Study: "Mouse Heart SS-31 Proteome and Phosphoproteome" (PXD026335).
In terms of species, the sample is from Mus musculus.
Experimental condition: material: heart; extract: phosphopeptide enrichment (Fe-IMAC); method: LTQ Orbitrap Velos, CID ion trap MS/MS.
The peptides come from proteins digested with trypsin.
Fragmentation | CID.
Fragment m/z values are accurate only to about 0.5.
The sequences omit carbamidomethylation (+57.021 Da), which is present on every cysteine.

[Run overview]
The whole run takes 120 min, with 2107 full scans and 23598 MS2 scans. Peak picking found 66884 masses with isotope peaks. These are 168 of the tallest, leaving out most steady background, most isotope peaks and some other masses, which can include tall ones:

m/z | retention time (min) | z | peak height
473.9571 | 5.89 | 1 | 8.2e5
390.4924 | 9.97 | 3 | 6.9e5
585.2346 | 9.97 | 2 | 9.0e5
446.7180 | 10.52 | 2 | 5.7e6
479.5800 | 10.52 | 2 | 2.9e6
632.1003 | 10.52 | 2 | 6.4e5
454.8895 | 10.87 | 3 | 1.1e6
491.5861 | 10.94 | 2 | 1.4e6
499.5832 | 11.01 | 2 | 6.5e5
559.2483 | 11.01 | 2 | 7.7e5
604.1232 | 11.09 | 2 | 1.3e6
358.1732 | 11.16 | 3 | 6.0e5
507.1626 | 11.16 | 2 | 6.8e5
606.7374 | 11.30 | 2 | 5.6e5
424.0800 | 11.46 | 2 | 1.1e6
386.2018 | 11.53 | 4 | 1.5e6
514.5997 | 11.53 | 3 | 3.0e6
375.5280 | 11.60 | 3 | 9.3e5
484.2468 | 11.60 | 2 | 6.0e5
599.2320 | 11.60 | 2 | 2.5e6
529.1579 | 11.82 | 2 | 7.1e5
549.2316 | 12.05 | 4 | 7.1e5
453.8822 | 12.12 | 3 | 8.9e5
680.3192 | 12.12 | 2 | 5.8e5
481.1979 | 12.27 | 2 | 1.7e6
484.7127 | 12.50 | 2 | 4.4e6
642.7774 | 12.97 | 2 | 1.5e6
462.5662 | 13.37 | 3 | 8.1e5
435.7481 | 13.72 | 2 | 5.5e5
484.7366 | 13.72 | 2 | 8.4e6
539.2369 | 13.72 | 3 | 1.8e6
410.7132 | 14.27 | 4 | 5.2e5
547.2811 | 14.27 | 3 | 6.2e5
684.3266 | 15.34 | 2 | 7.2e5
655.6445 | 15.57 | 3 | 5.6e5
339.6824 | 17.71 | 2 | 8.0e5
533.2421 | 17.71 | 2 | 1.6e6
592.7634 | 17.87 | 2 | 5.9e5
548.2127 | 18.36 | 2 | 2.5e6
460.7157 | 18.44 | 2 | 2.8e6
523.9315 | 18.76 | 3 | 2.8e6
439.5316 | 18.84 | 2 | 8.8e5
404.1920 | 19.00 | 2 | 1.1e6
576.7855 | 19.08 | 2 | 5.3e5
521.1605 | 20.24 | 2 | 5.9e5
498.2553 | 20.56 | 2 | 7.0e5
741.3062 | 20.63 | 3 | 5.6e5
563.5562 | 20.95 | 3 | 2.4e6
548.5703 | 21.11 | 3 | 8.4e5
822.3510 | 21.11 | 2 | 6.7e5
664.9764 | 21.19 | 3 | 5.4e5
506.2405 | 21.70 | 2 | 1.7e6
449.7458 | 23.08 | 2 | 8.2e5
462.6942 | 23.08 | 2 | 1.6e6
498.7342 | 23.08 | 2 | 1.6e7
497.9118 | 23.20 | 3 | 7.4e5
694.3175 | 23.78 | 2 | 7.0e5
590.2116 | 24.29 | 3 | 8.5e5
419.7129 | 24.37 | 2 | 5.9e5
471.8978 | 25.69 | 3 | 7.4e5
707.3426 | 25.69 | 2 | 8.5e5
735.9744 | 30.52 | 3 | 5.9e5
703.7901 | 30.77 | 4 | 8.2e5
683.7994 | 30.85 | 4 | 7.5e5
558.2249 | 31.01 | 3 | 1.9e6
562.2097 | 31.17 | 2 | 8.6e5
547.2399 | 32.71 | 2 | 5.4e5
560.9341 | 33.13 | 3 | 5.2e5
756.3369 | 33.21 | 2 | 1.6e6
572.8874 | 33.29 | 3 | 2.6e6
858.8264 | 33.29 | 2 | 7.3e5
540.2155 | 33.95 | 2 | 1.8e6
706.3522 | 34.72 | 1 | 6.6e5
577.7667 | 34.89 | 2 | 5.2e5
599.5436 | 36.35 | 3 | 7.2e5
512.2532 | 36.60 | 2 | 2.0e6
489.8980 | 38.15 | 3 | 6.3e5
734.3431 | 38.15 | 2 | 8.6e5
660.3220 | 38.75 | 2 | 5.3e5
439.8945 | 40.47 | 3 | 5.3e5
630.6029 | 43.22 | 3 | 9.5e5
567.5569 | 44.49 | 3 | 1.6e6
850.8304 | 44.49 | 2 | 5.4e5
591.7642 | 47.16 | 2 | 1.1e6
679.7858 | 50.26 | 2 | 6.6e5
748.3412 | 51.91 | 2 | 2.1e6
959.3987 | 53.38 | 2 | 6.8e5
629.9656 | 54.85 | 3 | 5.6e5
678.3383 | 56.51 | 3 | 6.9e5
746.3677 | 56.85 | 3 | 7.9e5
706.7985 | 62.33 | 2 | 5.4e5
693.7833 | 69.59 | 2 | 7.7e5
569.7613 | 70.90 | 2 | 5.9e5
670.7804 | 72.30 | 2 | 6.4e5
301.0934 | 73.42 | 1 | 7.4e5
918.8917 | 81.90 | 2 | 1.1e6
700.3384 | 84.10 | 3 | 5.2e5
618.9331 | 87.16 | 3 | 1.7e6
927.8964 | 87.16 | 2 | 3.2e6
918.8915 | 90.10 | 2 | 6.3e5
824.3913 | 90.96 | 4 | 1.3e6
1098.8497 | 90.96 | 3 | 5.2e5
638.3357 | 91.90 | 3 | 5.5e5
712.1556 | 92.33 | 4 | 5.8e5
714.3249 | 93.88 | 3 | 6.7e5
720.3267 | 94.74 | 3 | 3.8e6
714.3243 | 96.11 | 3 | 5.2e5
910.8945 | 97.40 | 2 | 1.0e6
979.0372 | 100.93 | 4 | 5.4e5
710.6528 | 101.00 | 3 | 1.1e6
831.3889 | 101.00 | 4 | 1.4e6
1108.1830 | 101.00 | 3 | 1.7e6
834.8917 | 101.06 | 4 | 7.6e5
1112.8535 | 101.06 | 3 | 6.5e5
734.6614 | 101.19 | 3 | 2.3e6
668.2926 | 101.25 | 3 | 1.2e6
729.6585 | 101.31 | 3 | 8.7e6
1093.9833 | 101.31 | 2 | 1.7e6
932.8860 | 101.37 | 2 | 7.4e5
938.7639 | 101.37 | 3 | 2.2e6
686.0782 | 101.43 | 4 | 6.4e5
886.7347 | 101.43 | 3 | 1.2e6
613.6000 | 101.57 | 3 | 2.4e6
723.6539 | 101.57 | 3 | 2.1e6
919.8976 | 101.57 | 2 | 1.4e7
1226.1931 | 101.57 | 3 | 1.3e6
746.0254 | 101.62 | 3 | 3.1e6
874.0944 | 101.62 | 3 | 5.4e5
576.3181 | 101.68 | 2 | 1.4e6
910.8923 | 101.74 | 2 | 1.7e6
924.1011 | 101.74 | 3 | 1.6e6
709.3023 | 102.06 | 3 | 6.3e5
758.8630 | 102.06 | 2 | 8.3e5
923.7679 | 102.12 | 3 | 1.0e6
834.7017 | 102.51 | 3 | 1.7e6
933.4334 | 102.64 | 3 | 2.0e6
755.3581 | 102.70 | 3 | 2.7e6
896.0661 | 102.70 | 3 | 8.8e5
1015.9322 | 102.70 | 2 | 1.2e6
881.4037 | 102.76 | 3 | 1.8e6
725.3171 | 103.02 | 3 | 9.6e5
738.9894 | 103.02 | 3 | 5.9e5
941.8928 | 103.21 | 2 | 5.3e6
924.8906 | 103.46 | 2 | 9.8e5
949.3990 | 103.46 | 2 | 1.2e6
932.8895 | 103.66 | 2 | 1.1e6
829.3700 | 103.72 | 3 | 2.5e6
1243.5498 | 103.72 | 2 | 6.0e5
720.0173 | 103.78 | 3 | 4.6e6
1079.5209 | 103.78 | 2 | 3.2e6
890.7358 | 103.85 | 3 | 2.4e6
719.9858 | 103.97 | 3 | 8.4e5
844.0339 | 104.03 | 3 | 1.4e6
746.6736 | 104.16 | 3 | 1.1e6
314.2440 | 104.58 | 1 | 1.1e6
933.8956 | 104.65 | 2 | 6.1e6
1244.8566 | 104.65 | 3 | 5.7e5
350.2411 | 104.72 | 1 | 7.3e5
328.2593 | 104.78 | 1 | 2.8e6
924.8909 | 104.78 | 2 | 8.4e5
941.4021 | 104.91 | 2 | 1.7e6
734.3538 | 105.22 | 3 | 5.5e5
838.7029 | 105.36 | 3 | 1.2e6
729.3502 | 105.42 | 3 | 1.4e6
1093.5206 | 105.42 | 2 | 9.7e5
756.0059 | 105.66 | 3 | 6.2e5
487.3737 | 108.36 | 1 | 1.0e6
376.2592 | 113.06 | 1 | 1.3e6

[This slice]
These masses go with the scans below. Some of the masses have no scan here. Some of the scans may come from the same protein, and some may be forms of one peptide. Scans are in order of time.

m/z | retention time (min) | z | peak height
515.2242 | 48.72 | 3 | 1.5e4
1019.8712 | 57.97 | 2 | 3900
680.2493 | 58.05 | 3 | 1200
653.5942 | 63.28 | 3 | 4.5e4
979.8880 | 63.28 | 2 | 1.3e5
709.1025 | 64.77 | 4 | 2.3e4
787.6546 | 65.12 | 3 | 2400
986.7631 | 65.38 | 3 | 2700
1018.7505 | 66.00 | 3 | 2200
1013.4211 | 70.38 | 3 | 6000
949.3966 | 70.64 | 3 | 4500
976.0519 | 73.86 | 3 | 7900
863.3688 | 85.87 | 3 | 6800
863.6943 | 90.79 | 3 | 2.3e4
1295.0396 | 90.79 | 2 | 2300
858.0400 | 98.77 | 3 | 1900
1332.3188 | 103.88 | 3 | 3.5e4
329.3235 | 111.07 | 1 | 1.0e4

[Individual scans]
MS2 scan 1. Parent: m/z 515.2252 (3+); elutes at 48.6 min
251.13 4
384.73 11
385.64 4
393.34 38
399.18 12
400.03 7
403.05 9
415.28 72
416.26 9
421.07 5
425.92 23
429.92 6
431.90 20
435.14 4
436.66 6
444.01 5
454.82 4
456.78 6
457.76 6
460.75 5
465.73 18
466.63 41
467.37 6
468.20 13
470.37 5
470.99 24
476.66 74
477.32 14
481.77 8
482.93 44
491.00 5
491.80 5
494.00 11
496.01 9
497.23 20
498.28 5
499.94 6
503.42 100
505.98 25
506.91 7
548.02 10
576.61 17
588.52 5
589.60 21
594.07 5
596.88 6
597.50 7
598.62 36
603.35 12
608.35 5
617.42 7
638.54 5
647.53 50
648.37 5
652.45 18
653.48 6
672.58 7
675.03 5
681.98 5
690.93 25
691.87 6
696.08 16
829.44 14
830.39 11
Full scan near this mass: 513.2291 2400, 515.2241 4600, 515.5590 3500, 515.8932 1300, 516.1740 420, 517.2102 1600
Identified fragments: y5 (603.35) | y7 +PE (829.44) | y7++ (415.28) | y10++ +S[Phospho]PV (596.88) | y11++ +T (647.53) | y12++ +S (690.93) | b2 +YS (251.13) | y10-H3PO4++ (548.02) | y11-H3PO4++ (598.62) | b6-H3PO4 (617.42) | b9-H3PO4++ (491.00) | precursor-H3PO4+++ (482.93)
ID: YSTS[Phospho]PVPEHFGSR
Chance of being right: 0.95
Protein: RelA-associated inhibitor (Ppp1r13l, Q5I1X5)

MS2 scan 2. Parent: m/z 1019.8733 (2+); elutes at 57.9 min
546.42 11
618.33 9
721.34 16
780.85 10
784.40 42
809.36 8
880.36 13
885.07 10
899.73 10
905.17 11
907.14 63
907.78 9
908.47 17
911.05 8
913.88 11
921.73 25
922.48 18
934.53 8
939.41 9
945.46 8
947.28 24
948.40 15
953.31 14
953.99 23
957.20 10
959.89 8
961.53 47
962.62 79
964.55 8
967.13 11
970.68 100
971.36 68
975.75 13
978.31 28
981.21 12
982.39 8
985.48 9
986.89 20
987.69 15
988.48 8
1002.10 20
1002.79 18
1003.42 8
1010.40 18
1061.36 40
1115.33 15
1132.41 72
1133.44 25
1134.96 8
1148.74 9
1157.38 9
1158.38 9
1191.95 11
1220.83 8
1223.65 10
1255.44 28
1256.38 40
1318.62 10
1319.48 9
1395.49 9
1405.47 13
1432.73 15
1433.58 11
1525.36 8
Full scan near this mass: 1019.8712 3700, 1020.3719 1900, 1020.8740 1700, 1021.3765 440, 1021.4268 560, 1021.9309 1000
Identified fragments: y4 (546.42) | y6 +S[Phospho]A (784.40) | y7 +Y (947.28) | y8 +N (1061.36) | y9 +A (1132.41) | y10 +W (1318.62) | y11 +N (1432.73) | y12++ +Q (780.85) | y15++ +AS[Phospho]E (964.55) | b6 (721.34) | b7 +W (907.14) | b8 +A (978.31) | b10 +NY (1255.44) | b7-H3PO4 (809.36) | b8-H3PO4 (880.36) | b10-H3PO4 (1157.38) | b11-NH3 (1405.47) | b12-H3PO4 (1395.49) | precursor-H3PO4++ (970.68) | y7 isotope (948.40) | y9 isotope (1133.44) | y10 isotope (1319.48) | y11 isotope (1433.58)
ID: [Gln->pyro-Glu]-QAS[Phospho]EQNWANYS[Phospho]AEQNR
Chance of being right: 0.98
Protein: Gap junction alpha-1 protein (Gja1, P23242)

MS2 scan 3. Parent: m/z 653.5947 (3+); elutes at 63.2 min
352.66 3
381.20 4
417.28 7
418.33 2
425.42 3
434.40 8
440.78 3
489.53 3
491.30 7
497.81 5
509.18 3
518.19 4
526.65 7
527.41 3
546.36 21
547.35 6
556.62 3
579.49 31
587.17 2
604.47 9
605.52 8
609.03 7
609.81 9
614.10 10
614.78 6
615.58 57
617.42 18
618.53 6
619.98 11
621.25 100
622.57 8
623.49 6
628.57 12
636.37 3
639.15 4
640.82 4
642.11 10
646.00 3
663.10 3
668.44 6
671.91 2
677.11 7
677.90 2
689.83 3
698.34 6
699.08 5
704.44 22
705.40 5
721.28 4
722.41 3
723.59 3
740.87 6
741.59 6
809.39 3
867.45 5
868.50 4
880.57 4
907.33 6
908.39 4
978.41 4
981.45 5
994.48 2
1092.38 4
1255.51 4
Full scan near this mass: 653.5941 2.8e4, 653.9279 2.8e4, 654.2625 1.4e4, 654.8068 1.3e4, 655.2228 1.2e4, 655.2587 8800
Against scan 2, the neutral mass is about 79.97 Da lighter. Recurring here: scan 2's b6, b7, b8, b10 and y4. Shifted by that mass, divided by the ion's charge: scan 2's y6 to 704.44, y7 to 867.45, y8 to 981.45, y12++ to 740.87.
Identified fragments: y3 +QNR (417.28) | y4 +E (546.36) | y5 +A (617.42) | y6 +S (704.44) | y7 +Y (867.45) | y8 +N (981.45) | y8++ (491.30) | y10++ +WA (619.98) | y12++ +QN (740.87) | b6 (721.28) | b7 +W (907.33) | b8 +A (978.41) | b9 +N (1092.38) | b10 +Y (1255.51) | b10++ (628.57) | b11++ +S (671.91) | b4-H3PO4 (381.20) | b5-H3PO4 (509.18) | b7-H3PO4 (809.39) | b8-H3PO4++ (440.78) | b9-H3PO4 (994.48) | b9-H3PO4++ (497.81) | b10-H3PO4++ (579.49) | precursor-H3PO4+++ (621.25) | y3 isotope (418.33) | y4 isotope (547.35) | y5 isotope (618.53) | y6 isotope (705.40) | b7 isotope (908.39)
ID: [Gln->pyro-Glu]-QAS[Phospho]EQNWANYSAEQNR
Chance of being right: 0.99
Protein: Gap junction alpha-1 protein (Gja1, P23242)

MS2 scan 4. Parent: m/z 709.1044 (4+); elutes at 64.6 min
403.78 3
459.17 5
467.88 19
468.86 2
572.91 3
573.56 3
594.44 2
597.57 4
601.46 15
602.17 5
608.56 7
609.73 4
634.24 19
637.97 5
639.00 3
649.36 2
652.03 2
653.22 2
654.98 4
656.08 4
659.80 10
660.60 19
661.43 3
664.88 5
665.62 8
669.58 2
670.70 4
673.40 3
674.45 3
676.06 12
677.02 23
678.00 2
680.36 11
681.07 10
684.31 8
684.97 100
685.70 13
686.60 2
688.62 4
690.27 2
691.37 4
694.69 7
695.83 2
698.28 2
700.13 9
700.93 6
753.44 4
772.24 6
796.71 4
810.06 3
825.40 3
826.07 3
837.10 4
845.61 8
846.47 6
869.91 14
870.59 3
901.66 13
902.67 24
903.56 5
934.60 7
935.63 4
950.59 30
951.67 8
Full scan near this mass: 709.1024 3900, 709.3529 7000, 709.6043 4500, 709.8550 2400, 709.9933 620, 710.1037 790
Identified fragments: y16++ (950.59) | y16+++ (634.24) | y17+++ +Q (677.02) | b9 (934.60) | b9++ (467.88) | y16-H3PO4++ or y15++ (901.66) | precursor-H3PO4++++ (684.97) | b9 isotope (935.63)
ID: KVAAGHELQPLAIVDQRPSS[Phospho]RASS[Phospho]R
Chance of being right: 0.20
Next best: KVAAGHELQPLAIVDQRPSS[Phospho]RAS[Phospho]SR 0.15; KVAAGHELQPLAIVDQRPSSRAS[Phospho]S[Phospho]R 0.15; KVAAGHELQPLAIVDQRPS[Phospho]SRASS[Phospho]R 0.15
The doubt is over which residue is modified.
Protein: Gap junction alpha-1 protein (Gja1, P23242), if the peptide is right

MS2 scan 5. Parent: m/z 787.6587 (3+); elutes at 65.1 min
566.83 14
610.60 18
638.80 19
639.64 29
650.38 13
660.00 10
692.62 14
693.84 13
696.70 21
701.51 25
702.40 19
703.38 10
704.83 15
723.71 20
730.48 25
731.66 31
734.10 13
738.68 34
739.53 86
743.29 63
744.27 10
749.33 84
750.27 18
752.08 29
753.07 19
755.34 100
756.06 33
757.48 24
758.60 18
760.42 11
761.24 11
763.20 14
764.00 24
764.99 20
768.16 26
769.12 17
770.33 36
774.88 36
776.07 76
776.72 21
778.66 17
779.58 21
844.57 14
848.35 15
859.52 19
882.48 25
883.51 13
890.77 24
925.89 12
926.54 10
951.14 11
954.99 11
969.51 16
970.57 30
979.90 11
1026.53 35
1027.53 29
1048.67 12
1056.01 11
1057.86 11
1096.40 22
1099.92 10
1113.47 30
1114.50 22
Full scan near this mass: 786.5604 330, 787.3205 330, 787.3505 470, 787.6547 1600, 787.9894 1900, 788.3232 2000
Identified fragments: y7 (882.48) | y8 +S (969.51) | y9 +G (1026.53) | y10 +S (1113.47) | y12++ +CQ (701.51) | y13++ +T (752.08) | y16++ +GGY (890.77) | y17++ +A (925.89) | b9 (859.52) | precursor-H3PO4+++ (755.34) | y7 isotope (883.51) | y9 isotope (1027.53) | y10 isotope (1114.50)
ID: AS[Phospho]SKGAGGYTCQSGSGWDEFTK
Chance of being right: 0.45
Next best: ASS[Phospho]KGAGGYTCQSGSGWDEFTK 0.40; ASSKGAGGYT[Phospho]CQSGSGWDEFTK 0.10; ASSKGAGGY[Phospho]TCQSGSGWDEFTK 0.05
The doubt is over which residue is modified.
Protein: Desmoplakin (Dsp, E9Q557)

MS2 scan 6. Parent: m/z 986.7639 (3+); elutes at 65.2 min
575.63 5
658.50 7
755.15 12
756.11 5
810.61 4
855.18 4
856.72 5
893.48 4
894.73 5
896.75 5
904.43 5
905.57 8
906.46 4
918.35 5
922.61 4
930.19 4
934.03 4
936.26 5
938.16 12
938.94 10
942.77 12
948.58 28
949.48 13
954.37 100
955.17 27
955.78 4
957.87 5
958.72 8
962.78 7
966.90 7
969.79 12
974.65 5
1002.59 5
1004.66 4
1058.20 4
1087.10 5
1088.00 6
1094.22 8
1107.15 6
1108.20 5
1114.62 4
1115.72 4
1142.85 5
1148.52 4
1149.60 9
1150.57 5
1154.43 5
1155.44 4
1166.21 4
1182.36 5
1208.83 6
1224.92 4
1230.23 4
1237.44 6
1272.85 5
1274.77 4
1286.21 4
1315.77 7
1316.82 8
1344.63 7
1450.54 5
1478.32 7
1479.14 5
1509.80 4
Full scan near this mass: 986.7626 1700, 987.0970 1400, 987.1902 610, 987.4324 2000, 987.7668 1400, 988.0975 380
Identified fragments: y9 (1002.59) | y10 +F (1149.60) | y13++ +PFD (755.15) | y19++ (1107.15) | y23++ (1286.21) | b14 (1450.54) | b26+++ (938.16) | y19-H3PO4++ (1058.20) | b17-H3PO4++ (856.72) | b18-H3PO4++ (930.19) | b18-H2O++ (969.79) | y8 or b17++ (905.57) | precursor-H3PO4+++ (954.37) | y10 isotope (1150.57)
ID: MGQAGSTIS[Phospho]NSHAQPFDFPDDSQNAKK
Chance of being right: 0.40
Next best: MGQAGSTISNS[Phospho]HAQPFDFPDDSQNAKK 0.35; MGQAGS[Phospho]TISNSHAQPFDFPDDSQNAKK 0.05
The doubt is over which residue is modified.
Protein: Gap junction alpha-1 protein (Gja1, P23242)

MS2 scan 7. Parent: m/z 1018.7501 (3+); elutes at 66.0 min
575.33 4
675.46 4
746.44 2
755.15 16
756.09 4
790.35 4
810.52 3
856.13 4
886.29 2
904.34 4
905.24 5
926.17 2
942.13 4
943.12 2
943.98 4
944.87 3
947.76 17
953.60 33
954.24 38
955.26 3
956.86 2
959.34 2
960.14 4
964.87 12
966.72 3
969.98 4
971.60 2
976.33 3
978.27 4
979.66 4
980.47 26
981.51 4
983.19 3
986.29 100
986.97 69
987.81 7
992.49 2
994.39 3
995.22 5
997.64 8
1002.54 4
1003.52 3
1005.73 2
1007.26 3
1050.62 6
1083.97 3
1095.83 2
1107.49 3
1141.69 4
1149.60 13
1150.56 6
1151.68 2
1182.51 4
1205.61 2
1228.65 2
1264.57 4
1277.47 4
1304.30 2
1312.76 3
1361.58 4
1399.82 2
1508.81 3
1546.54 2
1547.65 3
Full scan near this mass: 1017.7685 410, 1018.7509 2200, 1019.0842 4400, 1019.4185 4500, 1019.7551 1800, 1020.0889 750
Identified fragments: y6 (675.46) | y7 +D (790.35) | y9 +PD (1002.54) | y10 +F (1149.60) | y11 +D (1264.57) | y13 +PF (1508.81) | y13++ (755.15) | y24++ (1361.58) | b14 (1546.54) | b17++ +PFD (953.60) | y24-H3PO4++ (1312.76) | b17-H3PO4++ (904.34) | b20-H3PO4++ (1083.97) | b21-H3PO4++ (1141.69) | precursor-H3PO4+++ (986.29) | y9 isotope (1003.52) | y10 isotope (1150.56)
ID: M[Oxidation]GQAGS[Phospho]TIS[Phospho]NSHAQPFDFPDDSQNAKK
Chance of being right: 0.25
Next best: M[Oxidation]GQAGS[Phospho]TISNS[Phospho]HAQPFDFPDDSQNAKK 0.20; M[Oxidation]GQAGS[Phospho]T[Phospho]ISNSHAQPFDFPDDSQNAKK 0.15; M[Oxidation]GQAGSTIS[Phospho]NS[Phospho]HAQPFDFPDDSQNAKK 0.10
The doubt is over which residue is modified.
Protein: Gap junction alpha-1 protein (Gja1, P23242), if the peptide is right

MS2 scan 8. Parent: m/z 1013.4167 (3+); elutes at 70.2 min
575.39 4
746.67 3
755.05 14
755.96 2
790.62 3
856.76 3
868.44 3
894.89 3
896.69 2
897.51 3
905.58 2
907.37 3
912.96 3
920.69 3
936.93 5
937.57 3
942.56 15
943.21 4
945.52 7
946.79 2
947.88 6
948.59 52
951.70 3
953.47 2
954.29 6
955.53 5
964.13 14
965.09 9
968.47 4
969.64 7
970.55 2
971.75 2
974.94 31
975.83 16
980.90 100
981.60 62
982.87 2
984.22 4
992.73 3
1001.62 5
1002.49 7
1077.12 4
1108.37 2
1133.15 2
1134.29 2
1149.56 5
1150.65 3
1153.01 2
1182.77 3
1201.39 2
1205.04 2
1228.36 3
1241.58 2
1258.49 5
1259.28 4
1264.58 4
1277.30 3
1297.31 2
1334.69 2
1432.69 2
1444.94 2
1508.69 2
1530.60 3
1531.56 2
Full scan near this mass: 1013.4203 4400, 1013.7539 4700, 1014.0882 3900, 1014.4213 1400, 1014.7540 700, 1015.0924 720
Identified fragments: y8 (905.58) | y9 +P (1002.49) | y10 +F (1149.56) | y11 +D (1264.58) | y13 +PF (1508.69) | y13++ (755.05) | b14 (1530.60) | y21-H3PO4++ (1205.04) | b14-H3PO4 (1432.69) | y26-H2O+++ or y26-NH3+++ (964.13) | precursor-H3PO4+++ (980.90) | y10 isotope (1150.65) | b14 isotope (1531.56)
ID: MGQAGSTIS[Phospho]NS[Phospho]HAQPFDFPDDSQNAKK
Chance of being right: 0.30
Next best: MGQAGST[Phospho]ISNS[Phospho]HAQPFDFPDDSQNAKK 0.20; MGQAGST[Phospho]IS[Phospho]NSHAQPFDFPDDSQNAKK 0.15; MGQAGS[Phospho]TISNS[Phospho]HAQPFDFPDDSQNAKK 0.10
The doubt is over which residue is modified.
Protein: Gap junction alpha-1 protein (Gja1, P23242), if the peptide is right

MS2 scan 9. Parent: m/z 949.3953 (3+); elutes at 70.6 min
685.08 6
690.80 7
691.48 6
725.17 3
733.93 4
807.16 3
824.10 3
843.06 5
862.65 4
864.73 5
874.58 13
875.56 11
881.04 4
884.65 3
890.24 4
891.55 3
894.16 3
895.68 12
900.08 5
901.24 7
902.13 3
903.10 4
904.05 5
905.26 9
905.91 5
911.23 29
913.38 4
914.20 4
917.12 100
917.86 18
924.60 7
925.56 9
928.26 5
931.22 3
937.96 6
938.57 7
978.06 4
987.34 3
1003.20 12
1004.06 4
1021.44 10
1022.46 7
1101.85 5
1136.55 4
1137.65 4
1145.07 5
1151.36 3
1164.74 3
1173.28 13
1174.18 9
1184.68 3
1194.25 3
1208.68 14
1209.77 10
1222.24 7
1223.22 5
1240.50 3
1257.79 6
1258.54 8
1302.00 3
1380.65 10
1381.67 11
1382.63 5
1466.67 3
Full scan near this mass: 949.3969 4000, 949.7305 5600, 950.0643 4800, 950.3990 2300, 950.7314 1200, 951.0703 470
Identified fragments: y8 (874.58) | y9 +F (1021.44) | y10 +D (1136.55) | y12 +PF (1380.65) | y18++ (1003.20) | y22++ (1222.24) | b14 (1466.67) | b17++ +PFD (913.38) | y22-H3PO4++ (1173.28) | y23-H3PO4++ (1208.68) | b9-H2O (911.23) | b13-H3PO4 (1240.50) | b14-H3PO4++ (685.08) | b16-H3PO4++ (807.16) | b18-H3PO4++ (937.96) | precursor-H3PO4+++ (917.12) | y9 isotope (1022.46) | y12 isotope (1381.67)
ID: M[Oxidation]GQAGS[Phospho]TISNSHAQPFDFPDDSQNAK
Chance of being right: 0.55
Next best: M[Oxidation]GQAGST[Phospho]ISNSHAQPFDFPDDSQNAK 0.20; M[Oxidation]GQAGSTIS[Phospho]NSHAQPFDFPDDSQNAK 0.10; M[Oxidation]GQAGSTISNS[Phospho]HAQPFDFPDDSQNAK 0.10
The doubt is over which residue is modified.
Protein: Gap junction alpha-1 protein (Gja1, P23242)

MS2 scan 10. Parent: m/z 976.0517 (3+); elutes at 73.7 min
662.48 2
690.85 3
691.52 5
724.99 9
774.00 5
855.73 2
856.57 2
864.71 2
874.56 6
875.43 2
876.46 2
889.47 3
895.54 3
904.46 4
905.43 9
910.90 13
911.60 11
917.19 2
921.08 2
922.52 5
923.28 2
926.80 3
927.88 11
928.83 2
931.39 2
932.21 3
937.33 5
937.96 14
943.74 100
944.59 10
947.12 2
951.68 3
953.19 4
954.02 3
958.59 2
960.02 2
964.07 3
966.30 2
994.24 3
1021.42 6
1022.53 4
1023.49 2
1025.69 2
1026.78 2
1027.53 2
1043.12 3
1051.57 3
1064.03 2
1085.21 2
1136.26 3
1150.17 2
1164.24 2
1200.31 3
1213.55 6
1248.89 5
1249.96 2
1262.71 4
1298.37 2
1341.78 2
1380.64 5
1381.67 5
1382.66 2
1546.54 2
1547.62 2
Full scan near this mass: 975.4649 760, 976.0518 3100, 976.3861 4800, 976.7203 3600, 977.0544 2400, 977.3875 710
Identified fragments: y8 (874.56) | y9 +F (1021.42) | y12 +PFD (1380.64) | y12++ (690.85) | y18++ (1043.12) | y20++ +TI (1150.17) | b14 (1546.54) | b14-H3PO4++ (724.99) | b17-H3PO4++ (904.46) | precursor-H3PO4+++ (943.74) | y8 isotope (875.43) | y9 isotope (1022.53) | b14 isotope (1547.62)
ID: M[Oxidation]GQAGS[Phospho]TIS[Phospho]NSHAQPFDFPDDSQNAK
Chance of being right: 0.45
Next best: M[Oxidation]GQAGS[Phospho]TISNS[Phospho]HAQPFDFPDDSQNAK 0.20; M[Oxidation]GQAGS[Phospho]T[Phospho]ISNSHAQPFDFPDDSQNAK 0.05; M[Oxidation]GQAGST[Phospho]IS[Phospho]NSHAQPFDFPDDSQNAK 0.05
The doubt is over which residue is modified.
Protein: Gap junction alpha-1 protein (Gja1, P23242), if the peptide is right

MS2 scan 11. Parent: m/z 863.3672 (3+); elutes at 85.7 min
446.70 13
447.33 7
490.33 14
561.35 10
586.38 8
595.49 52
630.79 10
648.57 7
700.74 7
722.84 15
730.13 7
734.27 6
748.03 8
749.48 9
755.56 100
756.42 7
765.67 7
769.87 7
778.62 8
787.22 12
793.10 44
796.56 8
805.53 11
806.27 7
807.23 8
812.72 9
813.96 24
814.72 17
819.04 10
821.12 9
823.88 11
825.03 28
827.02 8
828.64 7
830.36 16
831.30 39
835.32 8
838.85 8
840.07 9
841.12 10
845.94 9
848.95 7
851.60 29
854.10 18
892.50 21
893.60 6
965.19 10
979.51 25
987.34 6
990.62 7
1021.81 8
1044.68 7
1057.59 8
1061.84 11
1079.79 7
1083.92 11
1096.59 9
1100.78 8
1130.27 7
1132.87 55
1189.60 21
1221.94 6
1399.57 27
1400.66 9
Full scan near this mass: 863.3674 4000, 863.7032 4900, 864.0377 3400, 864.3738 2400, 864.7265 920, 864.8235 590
Identified fragments: y5 (561.35) | y8 +PM[Oxidation]S (892.50) | y9 +S (979.51) | y9++ (490.33) | y11 +PL (1189.60) | y11++ (595.49) | y12++ +A (630.79) | y14++ +PT (730.13) | b9 (1130.27) | b12 +PTA (1399.57) | b14++ +PL (805.53) | y11-H2O++ (586.38) | b14-H2O++ (796.56) | b15-H2O++ (840.07) | y8 isotope (893.60) | b12 isotope (1400.66)
ID: YAYFNGCSS[Phospho]PTAPLSPM[Oxidation]SPPGYK
Chance of being right: 0.50
Next best: YAYFNGCS[Phospho]SPTAPLSPM[Oxidation]SPPGYK 0.20; YAY[Phospho]FNGCSSPTAPLSPM[Oxidation]SPPGYK 0.10
The doubt is over which residue is modified.
Protein: Gap junction alpha-1 protein (Gja1, P23242)

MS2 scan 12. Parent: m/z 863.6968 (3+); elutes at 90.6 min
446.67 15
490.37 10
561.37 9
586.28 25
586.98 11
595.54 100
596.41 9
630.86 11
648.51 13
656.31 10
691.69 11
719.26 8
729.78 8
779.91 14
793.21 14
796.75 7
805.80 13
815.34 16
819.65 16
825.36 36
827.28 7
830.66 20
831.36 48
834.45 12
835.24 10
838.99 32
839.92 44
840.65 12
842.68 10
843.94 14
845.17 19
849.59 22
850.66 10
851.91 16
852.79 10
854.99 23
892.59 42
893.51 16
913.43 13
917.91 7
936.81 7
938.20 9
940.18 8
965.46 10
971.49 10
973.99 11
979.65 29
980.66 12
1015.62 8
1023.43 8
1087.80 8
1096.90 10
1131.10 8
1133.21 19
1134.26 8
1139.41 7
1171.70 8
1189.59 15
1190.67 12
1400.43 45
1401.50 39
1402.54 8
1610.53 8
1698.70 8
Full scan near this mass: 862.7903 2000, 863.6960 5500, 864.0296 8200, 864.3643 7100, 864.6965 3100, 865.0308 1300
Identified fragments: y5 (561.37) | y6 +S (648.51) | y8 +PM[Oxidation] (892.59) | y9 +S (979.65) | y9++ (490.37) | y11 +PL (1189.59) | y11++ (595.54) | y12++ +A (630.86) | y14++ +PT (729.78) | y17++ +CS[Phospho]S (936.81) | y18++ +G (965.46) | y20++ +FN[Deamidated] (1096.90) | b12 (1400.43) | b14 +PL (1610.53) | b14++ (805.80) | b15++ +S (849.59) | b17++ +PM[Oxidation] (971.49) | y11-H2O (1171.70) | y19-H3PO4++ (973.99) | b11-H2O++ (656.31) | b14-H2O++ (796.75) | b15-H2O++ (840.65) | precursor-H3PO4+++ (831.36) | y8 isotope (893.51) | y9 isotope (980.66) | y11 isotope (1190.67) | b12 isotope (1401.50)
ID: YAYFN[Deamidated]GCS[Phospho]SPTAPLSPM[Oxidation]SPPGYK
Chance of being right: 0.85
Protein: Gap junction alpha-1 protein (Gja1, P23242)

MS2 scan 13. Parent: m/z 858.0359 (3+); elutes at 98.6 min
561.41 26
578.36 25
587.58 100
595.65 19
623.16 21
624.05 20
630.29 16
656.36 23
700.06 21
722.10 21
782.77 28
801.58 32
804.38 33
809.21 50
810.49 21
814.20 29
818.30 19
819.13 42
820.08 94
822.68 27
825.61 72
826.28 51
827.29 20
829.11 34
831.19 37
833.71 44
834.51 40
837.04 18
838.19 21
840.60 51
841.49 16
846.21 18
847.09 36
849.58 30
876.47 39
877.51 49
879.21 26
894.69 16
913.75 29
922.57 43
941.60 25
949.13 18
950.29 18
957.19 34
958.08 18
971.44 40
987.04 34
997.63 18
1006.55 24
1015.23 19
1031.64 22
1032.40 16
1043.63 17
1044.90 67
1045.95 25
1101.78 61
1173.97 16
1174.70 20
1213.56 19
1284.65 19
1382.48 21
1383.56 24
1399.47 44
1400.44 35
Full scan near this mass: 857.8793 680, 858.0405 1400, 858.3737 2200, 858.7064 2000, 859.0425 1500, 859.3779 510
Identified fragments: y5 (561.41) | y8 +PMS (876.47) | y11++ +PLS (587.58) | y12++ +A (623.16) | y14++ +PT (722.10) | b12 (1399.47) | b22++ (1213.56) | y6-H2O (630.29) | b18-H2O++ (997.63) | precursor-H3PO4+++ (825.61) | b12 isotope (1400.44)
ID: YAYFNGCSS[Phospho]PTAPLSPMSPPGYK
Chance of being right: 0.50
Next best: YAYFNGCS[Phospho]SPTAPLSPMSPPGYK 0.30; YAY[Phospho]FNGCSSPTAPLSPMSPPGYK 0.05
The doubt is over which residue is modified.
Protein: Gap junction alpha-1 protein (Gja1, P23242)

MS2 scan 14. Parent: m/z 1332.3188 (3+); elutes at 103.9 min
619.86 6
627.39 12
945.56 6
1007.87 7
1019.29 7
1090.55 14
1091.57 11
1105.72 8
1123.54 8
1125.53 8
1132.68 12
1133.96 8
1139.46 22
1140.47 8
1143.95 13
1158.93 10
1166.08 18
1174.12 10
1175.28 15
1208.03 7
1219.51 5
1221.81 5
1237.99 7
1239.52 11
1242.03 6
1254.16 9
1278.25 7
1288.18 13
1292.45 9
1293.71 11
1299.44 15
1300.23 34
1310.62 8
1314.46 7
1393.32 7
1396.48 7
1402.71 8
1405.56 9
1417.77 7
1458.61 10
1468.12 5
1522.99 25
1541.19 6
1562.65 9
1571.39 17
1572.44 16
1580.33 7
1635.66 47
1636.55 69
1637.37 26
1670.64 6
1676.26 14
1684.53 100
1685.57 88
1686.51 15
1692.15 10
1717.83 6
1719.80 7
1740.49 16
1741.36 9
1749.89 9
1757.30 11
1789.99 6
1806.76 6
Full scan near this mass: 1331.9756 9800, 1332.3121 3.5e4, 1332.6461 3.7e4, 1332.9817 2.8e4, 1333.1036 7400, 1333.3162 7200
Identified fragments: y20++ (1090.55) | y21++ +P (1139.46) | y27++ (1458.61) | y28++ +E (1522.99) | y29++ +P (1571.39) | y30++ +E (1635.66) | y31++ +P (1684.53) | y31+++ (1123.54) | b6 (627.39) | b16 (1717.83) | b23++ (1208.03) | y22-H3PO4++ (1125.53) | b13-H2O (1402.71) | a12 (1293.71) | precursor-H3PO4+++ (1299.44)
ID: SPAELEPEPELEVLLAPVEEAGDADEGTVTRPLS[Phospho]PTR picked at isotope +1
Chance of being right: 0.65
Next best: SPAELEPEPELEVLLAPVEEAGDADEGTVT[Phospho]RPLSPTR picked at isotope +1 0.10; SPAELEPEPELEVLLAPVEEAGDADEGTVTRPLSPT[Phospho]R picked at isotope +1 0.10; SPAELEPEPELEVLLAPVEEAGDADEGT[Phospho]VTRPLSPTR picked at isotope +1 0.05
The doubt is over which residue is modified.
Protein: RelA-associated inhibitor (Ppp1r13l, Q5I1X5)

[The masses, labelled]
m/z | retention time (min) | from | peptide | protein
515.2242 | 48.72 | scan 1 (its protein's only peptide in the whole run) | YSTS[Phospho]PVPEHFGSR | Ppp1r13l (rests on one peptide)
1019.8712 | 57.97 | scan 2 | [Gln->pyro-Glu]-QAS[Phospho]EQNWANYS[Phospho]AEQNR | Gja1
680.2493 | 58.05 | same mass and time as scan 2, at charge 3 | [Gln->pyro-Glu]-QAS[Phospho]EQNWANYS[Phospho]AEQNR | Gja1
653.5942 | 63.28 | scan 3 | [Gln->pyro-Glu]-QAS[Phospho]EQNWANYSAEQNR | Gja1
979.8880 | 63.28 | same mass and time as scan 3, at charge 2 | [Gln->pyro-Glu]-QAS[Phospho]EQNWANYSAEQNR | Gja1
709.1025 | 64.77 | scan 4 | KVAAGHELQPLAIVDQRPSS[Phospho]RASS[Phospho]R (only a guess) | Gja1, if the peptide is right
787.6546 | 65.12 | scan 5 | AS[Phospho]SKGAGGYTCQSGSGWDEFTK (site uncertain) | Dsp
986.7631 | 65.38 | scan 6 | MGQAGSTIS[Phospho]NSHAQPFDFPDDSQNAKK (site uncertain) | Gja1
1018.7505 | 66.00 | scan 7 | M[Oxidation]GQAGS[Phospho]TIS[Phospho]NSHAQPFDFPDDSQNAKK (only a guess) | Gja1, if the peptide is right
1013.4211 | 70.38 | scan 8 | MGQAGSTIS[Phospho]NS[Phospho]HAQPFDFPDDSQNAKK (only a guess) | Gja1, if the peptide is right
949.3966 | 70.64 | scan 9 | M[Oxidation]GQAGS[Phospho]TISNSHAQPFDFPDDSQNAK (site uncertain) | Gja1
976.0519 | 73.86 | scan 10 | M[Oxidation]GQAGS[Phospho]TIS[Phospho]NSHAQPFDFPDDSQNAK (only a guess) | Gja1, if the peptide is right
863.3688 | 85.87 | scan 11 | YAYFNGCSS[Phospho]PTAPLSPM[Oxidation]SPPGYK (site uncertain) | Gja1
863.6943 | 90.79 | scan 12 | YAYFN[Deamidated]GCS[Phospho]SPTAPLSPM[Oxidation]SPPGYK | Gja1
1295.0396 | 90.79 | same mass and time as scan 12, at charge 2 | YAYFN[Deamidated]GCS[Phospho]SPTAPLSPM[Oxidation]SPPGYK | Gja1
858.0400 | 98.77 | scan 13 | YAYFNGCSS[Phospho]PTAPLSPMSPPGYK (site uncertain) | Gja1
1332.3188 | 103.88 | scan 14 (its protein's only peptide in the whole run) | SPAELEPEPELEVLLAPVEEAGDADEGTVTRPLS[Phospho]PTR picked at isotope +1 (site uncertain) | Ppp1r13l (rests on one peptide)
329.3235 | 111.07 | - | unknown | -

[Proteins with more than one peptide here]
- Scans 1 and 14: 2 peptides of RelA-associated inhibitor (Ppp1r13l, Q5I1X5). These scans cover residues 70-82 and 452-488 of its 824 residues.
- Scans 2, 3, 6, 9, 11, 12 and 13: 4 peptides of Gap junction alpha-1 protein (Gja1, P23242). These scans cover residues 265-287 and 304-346 of its 382 residues. Scans 4, 7, 8 and 10 may belong here too.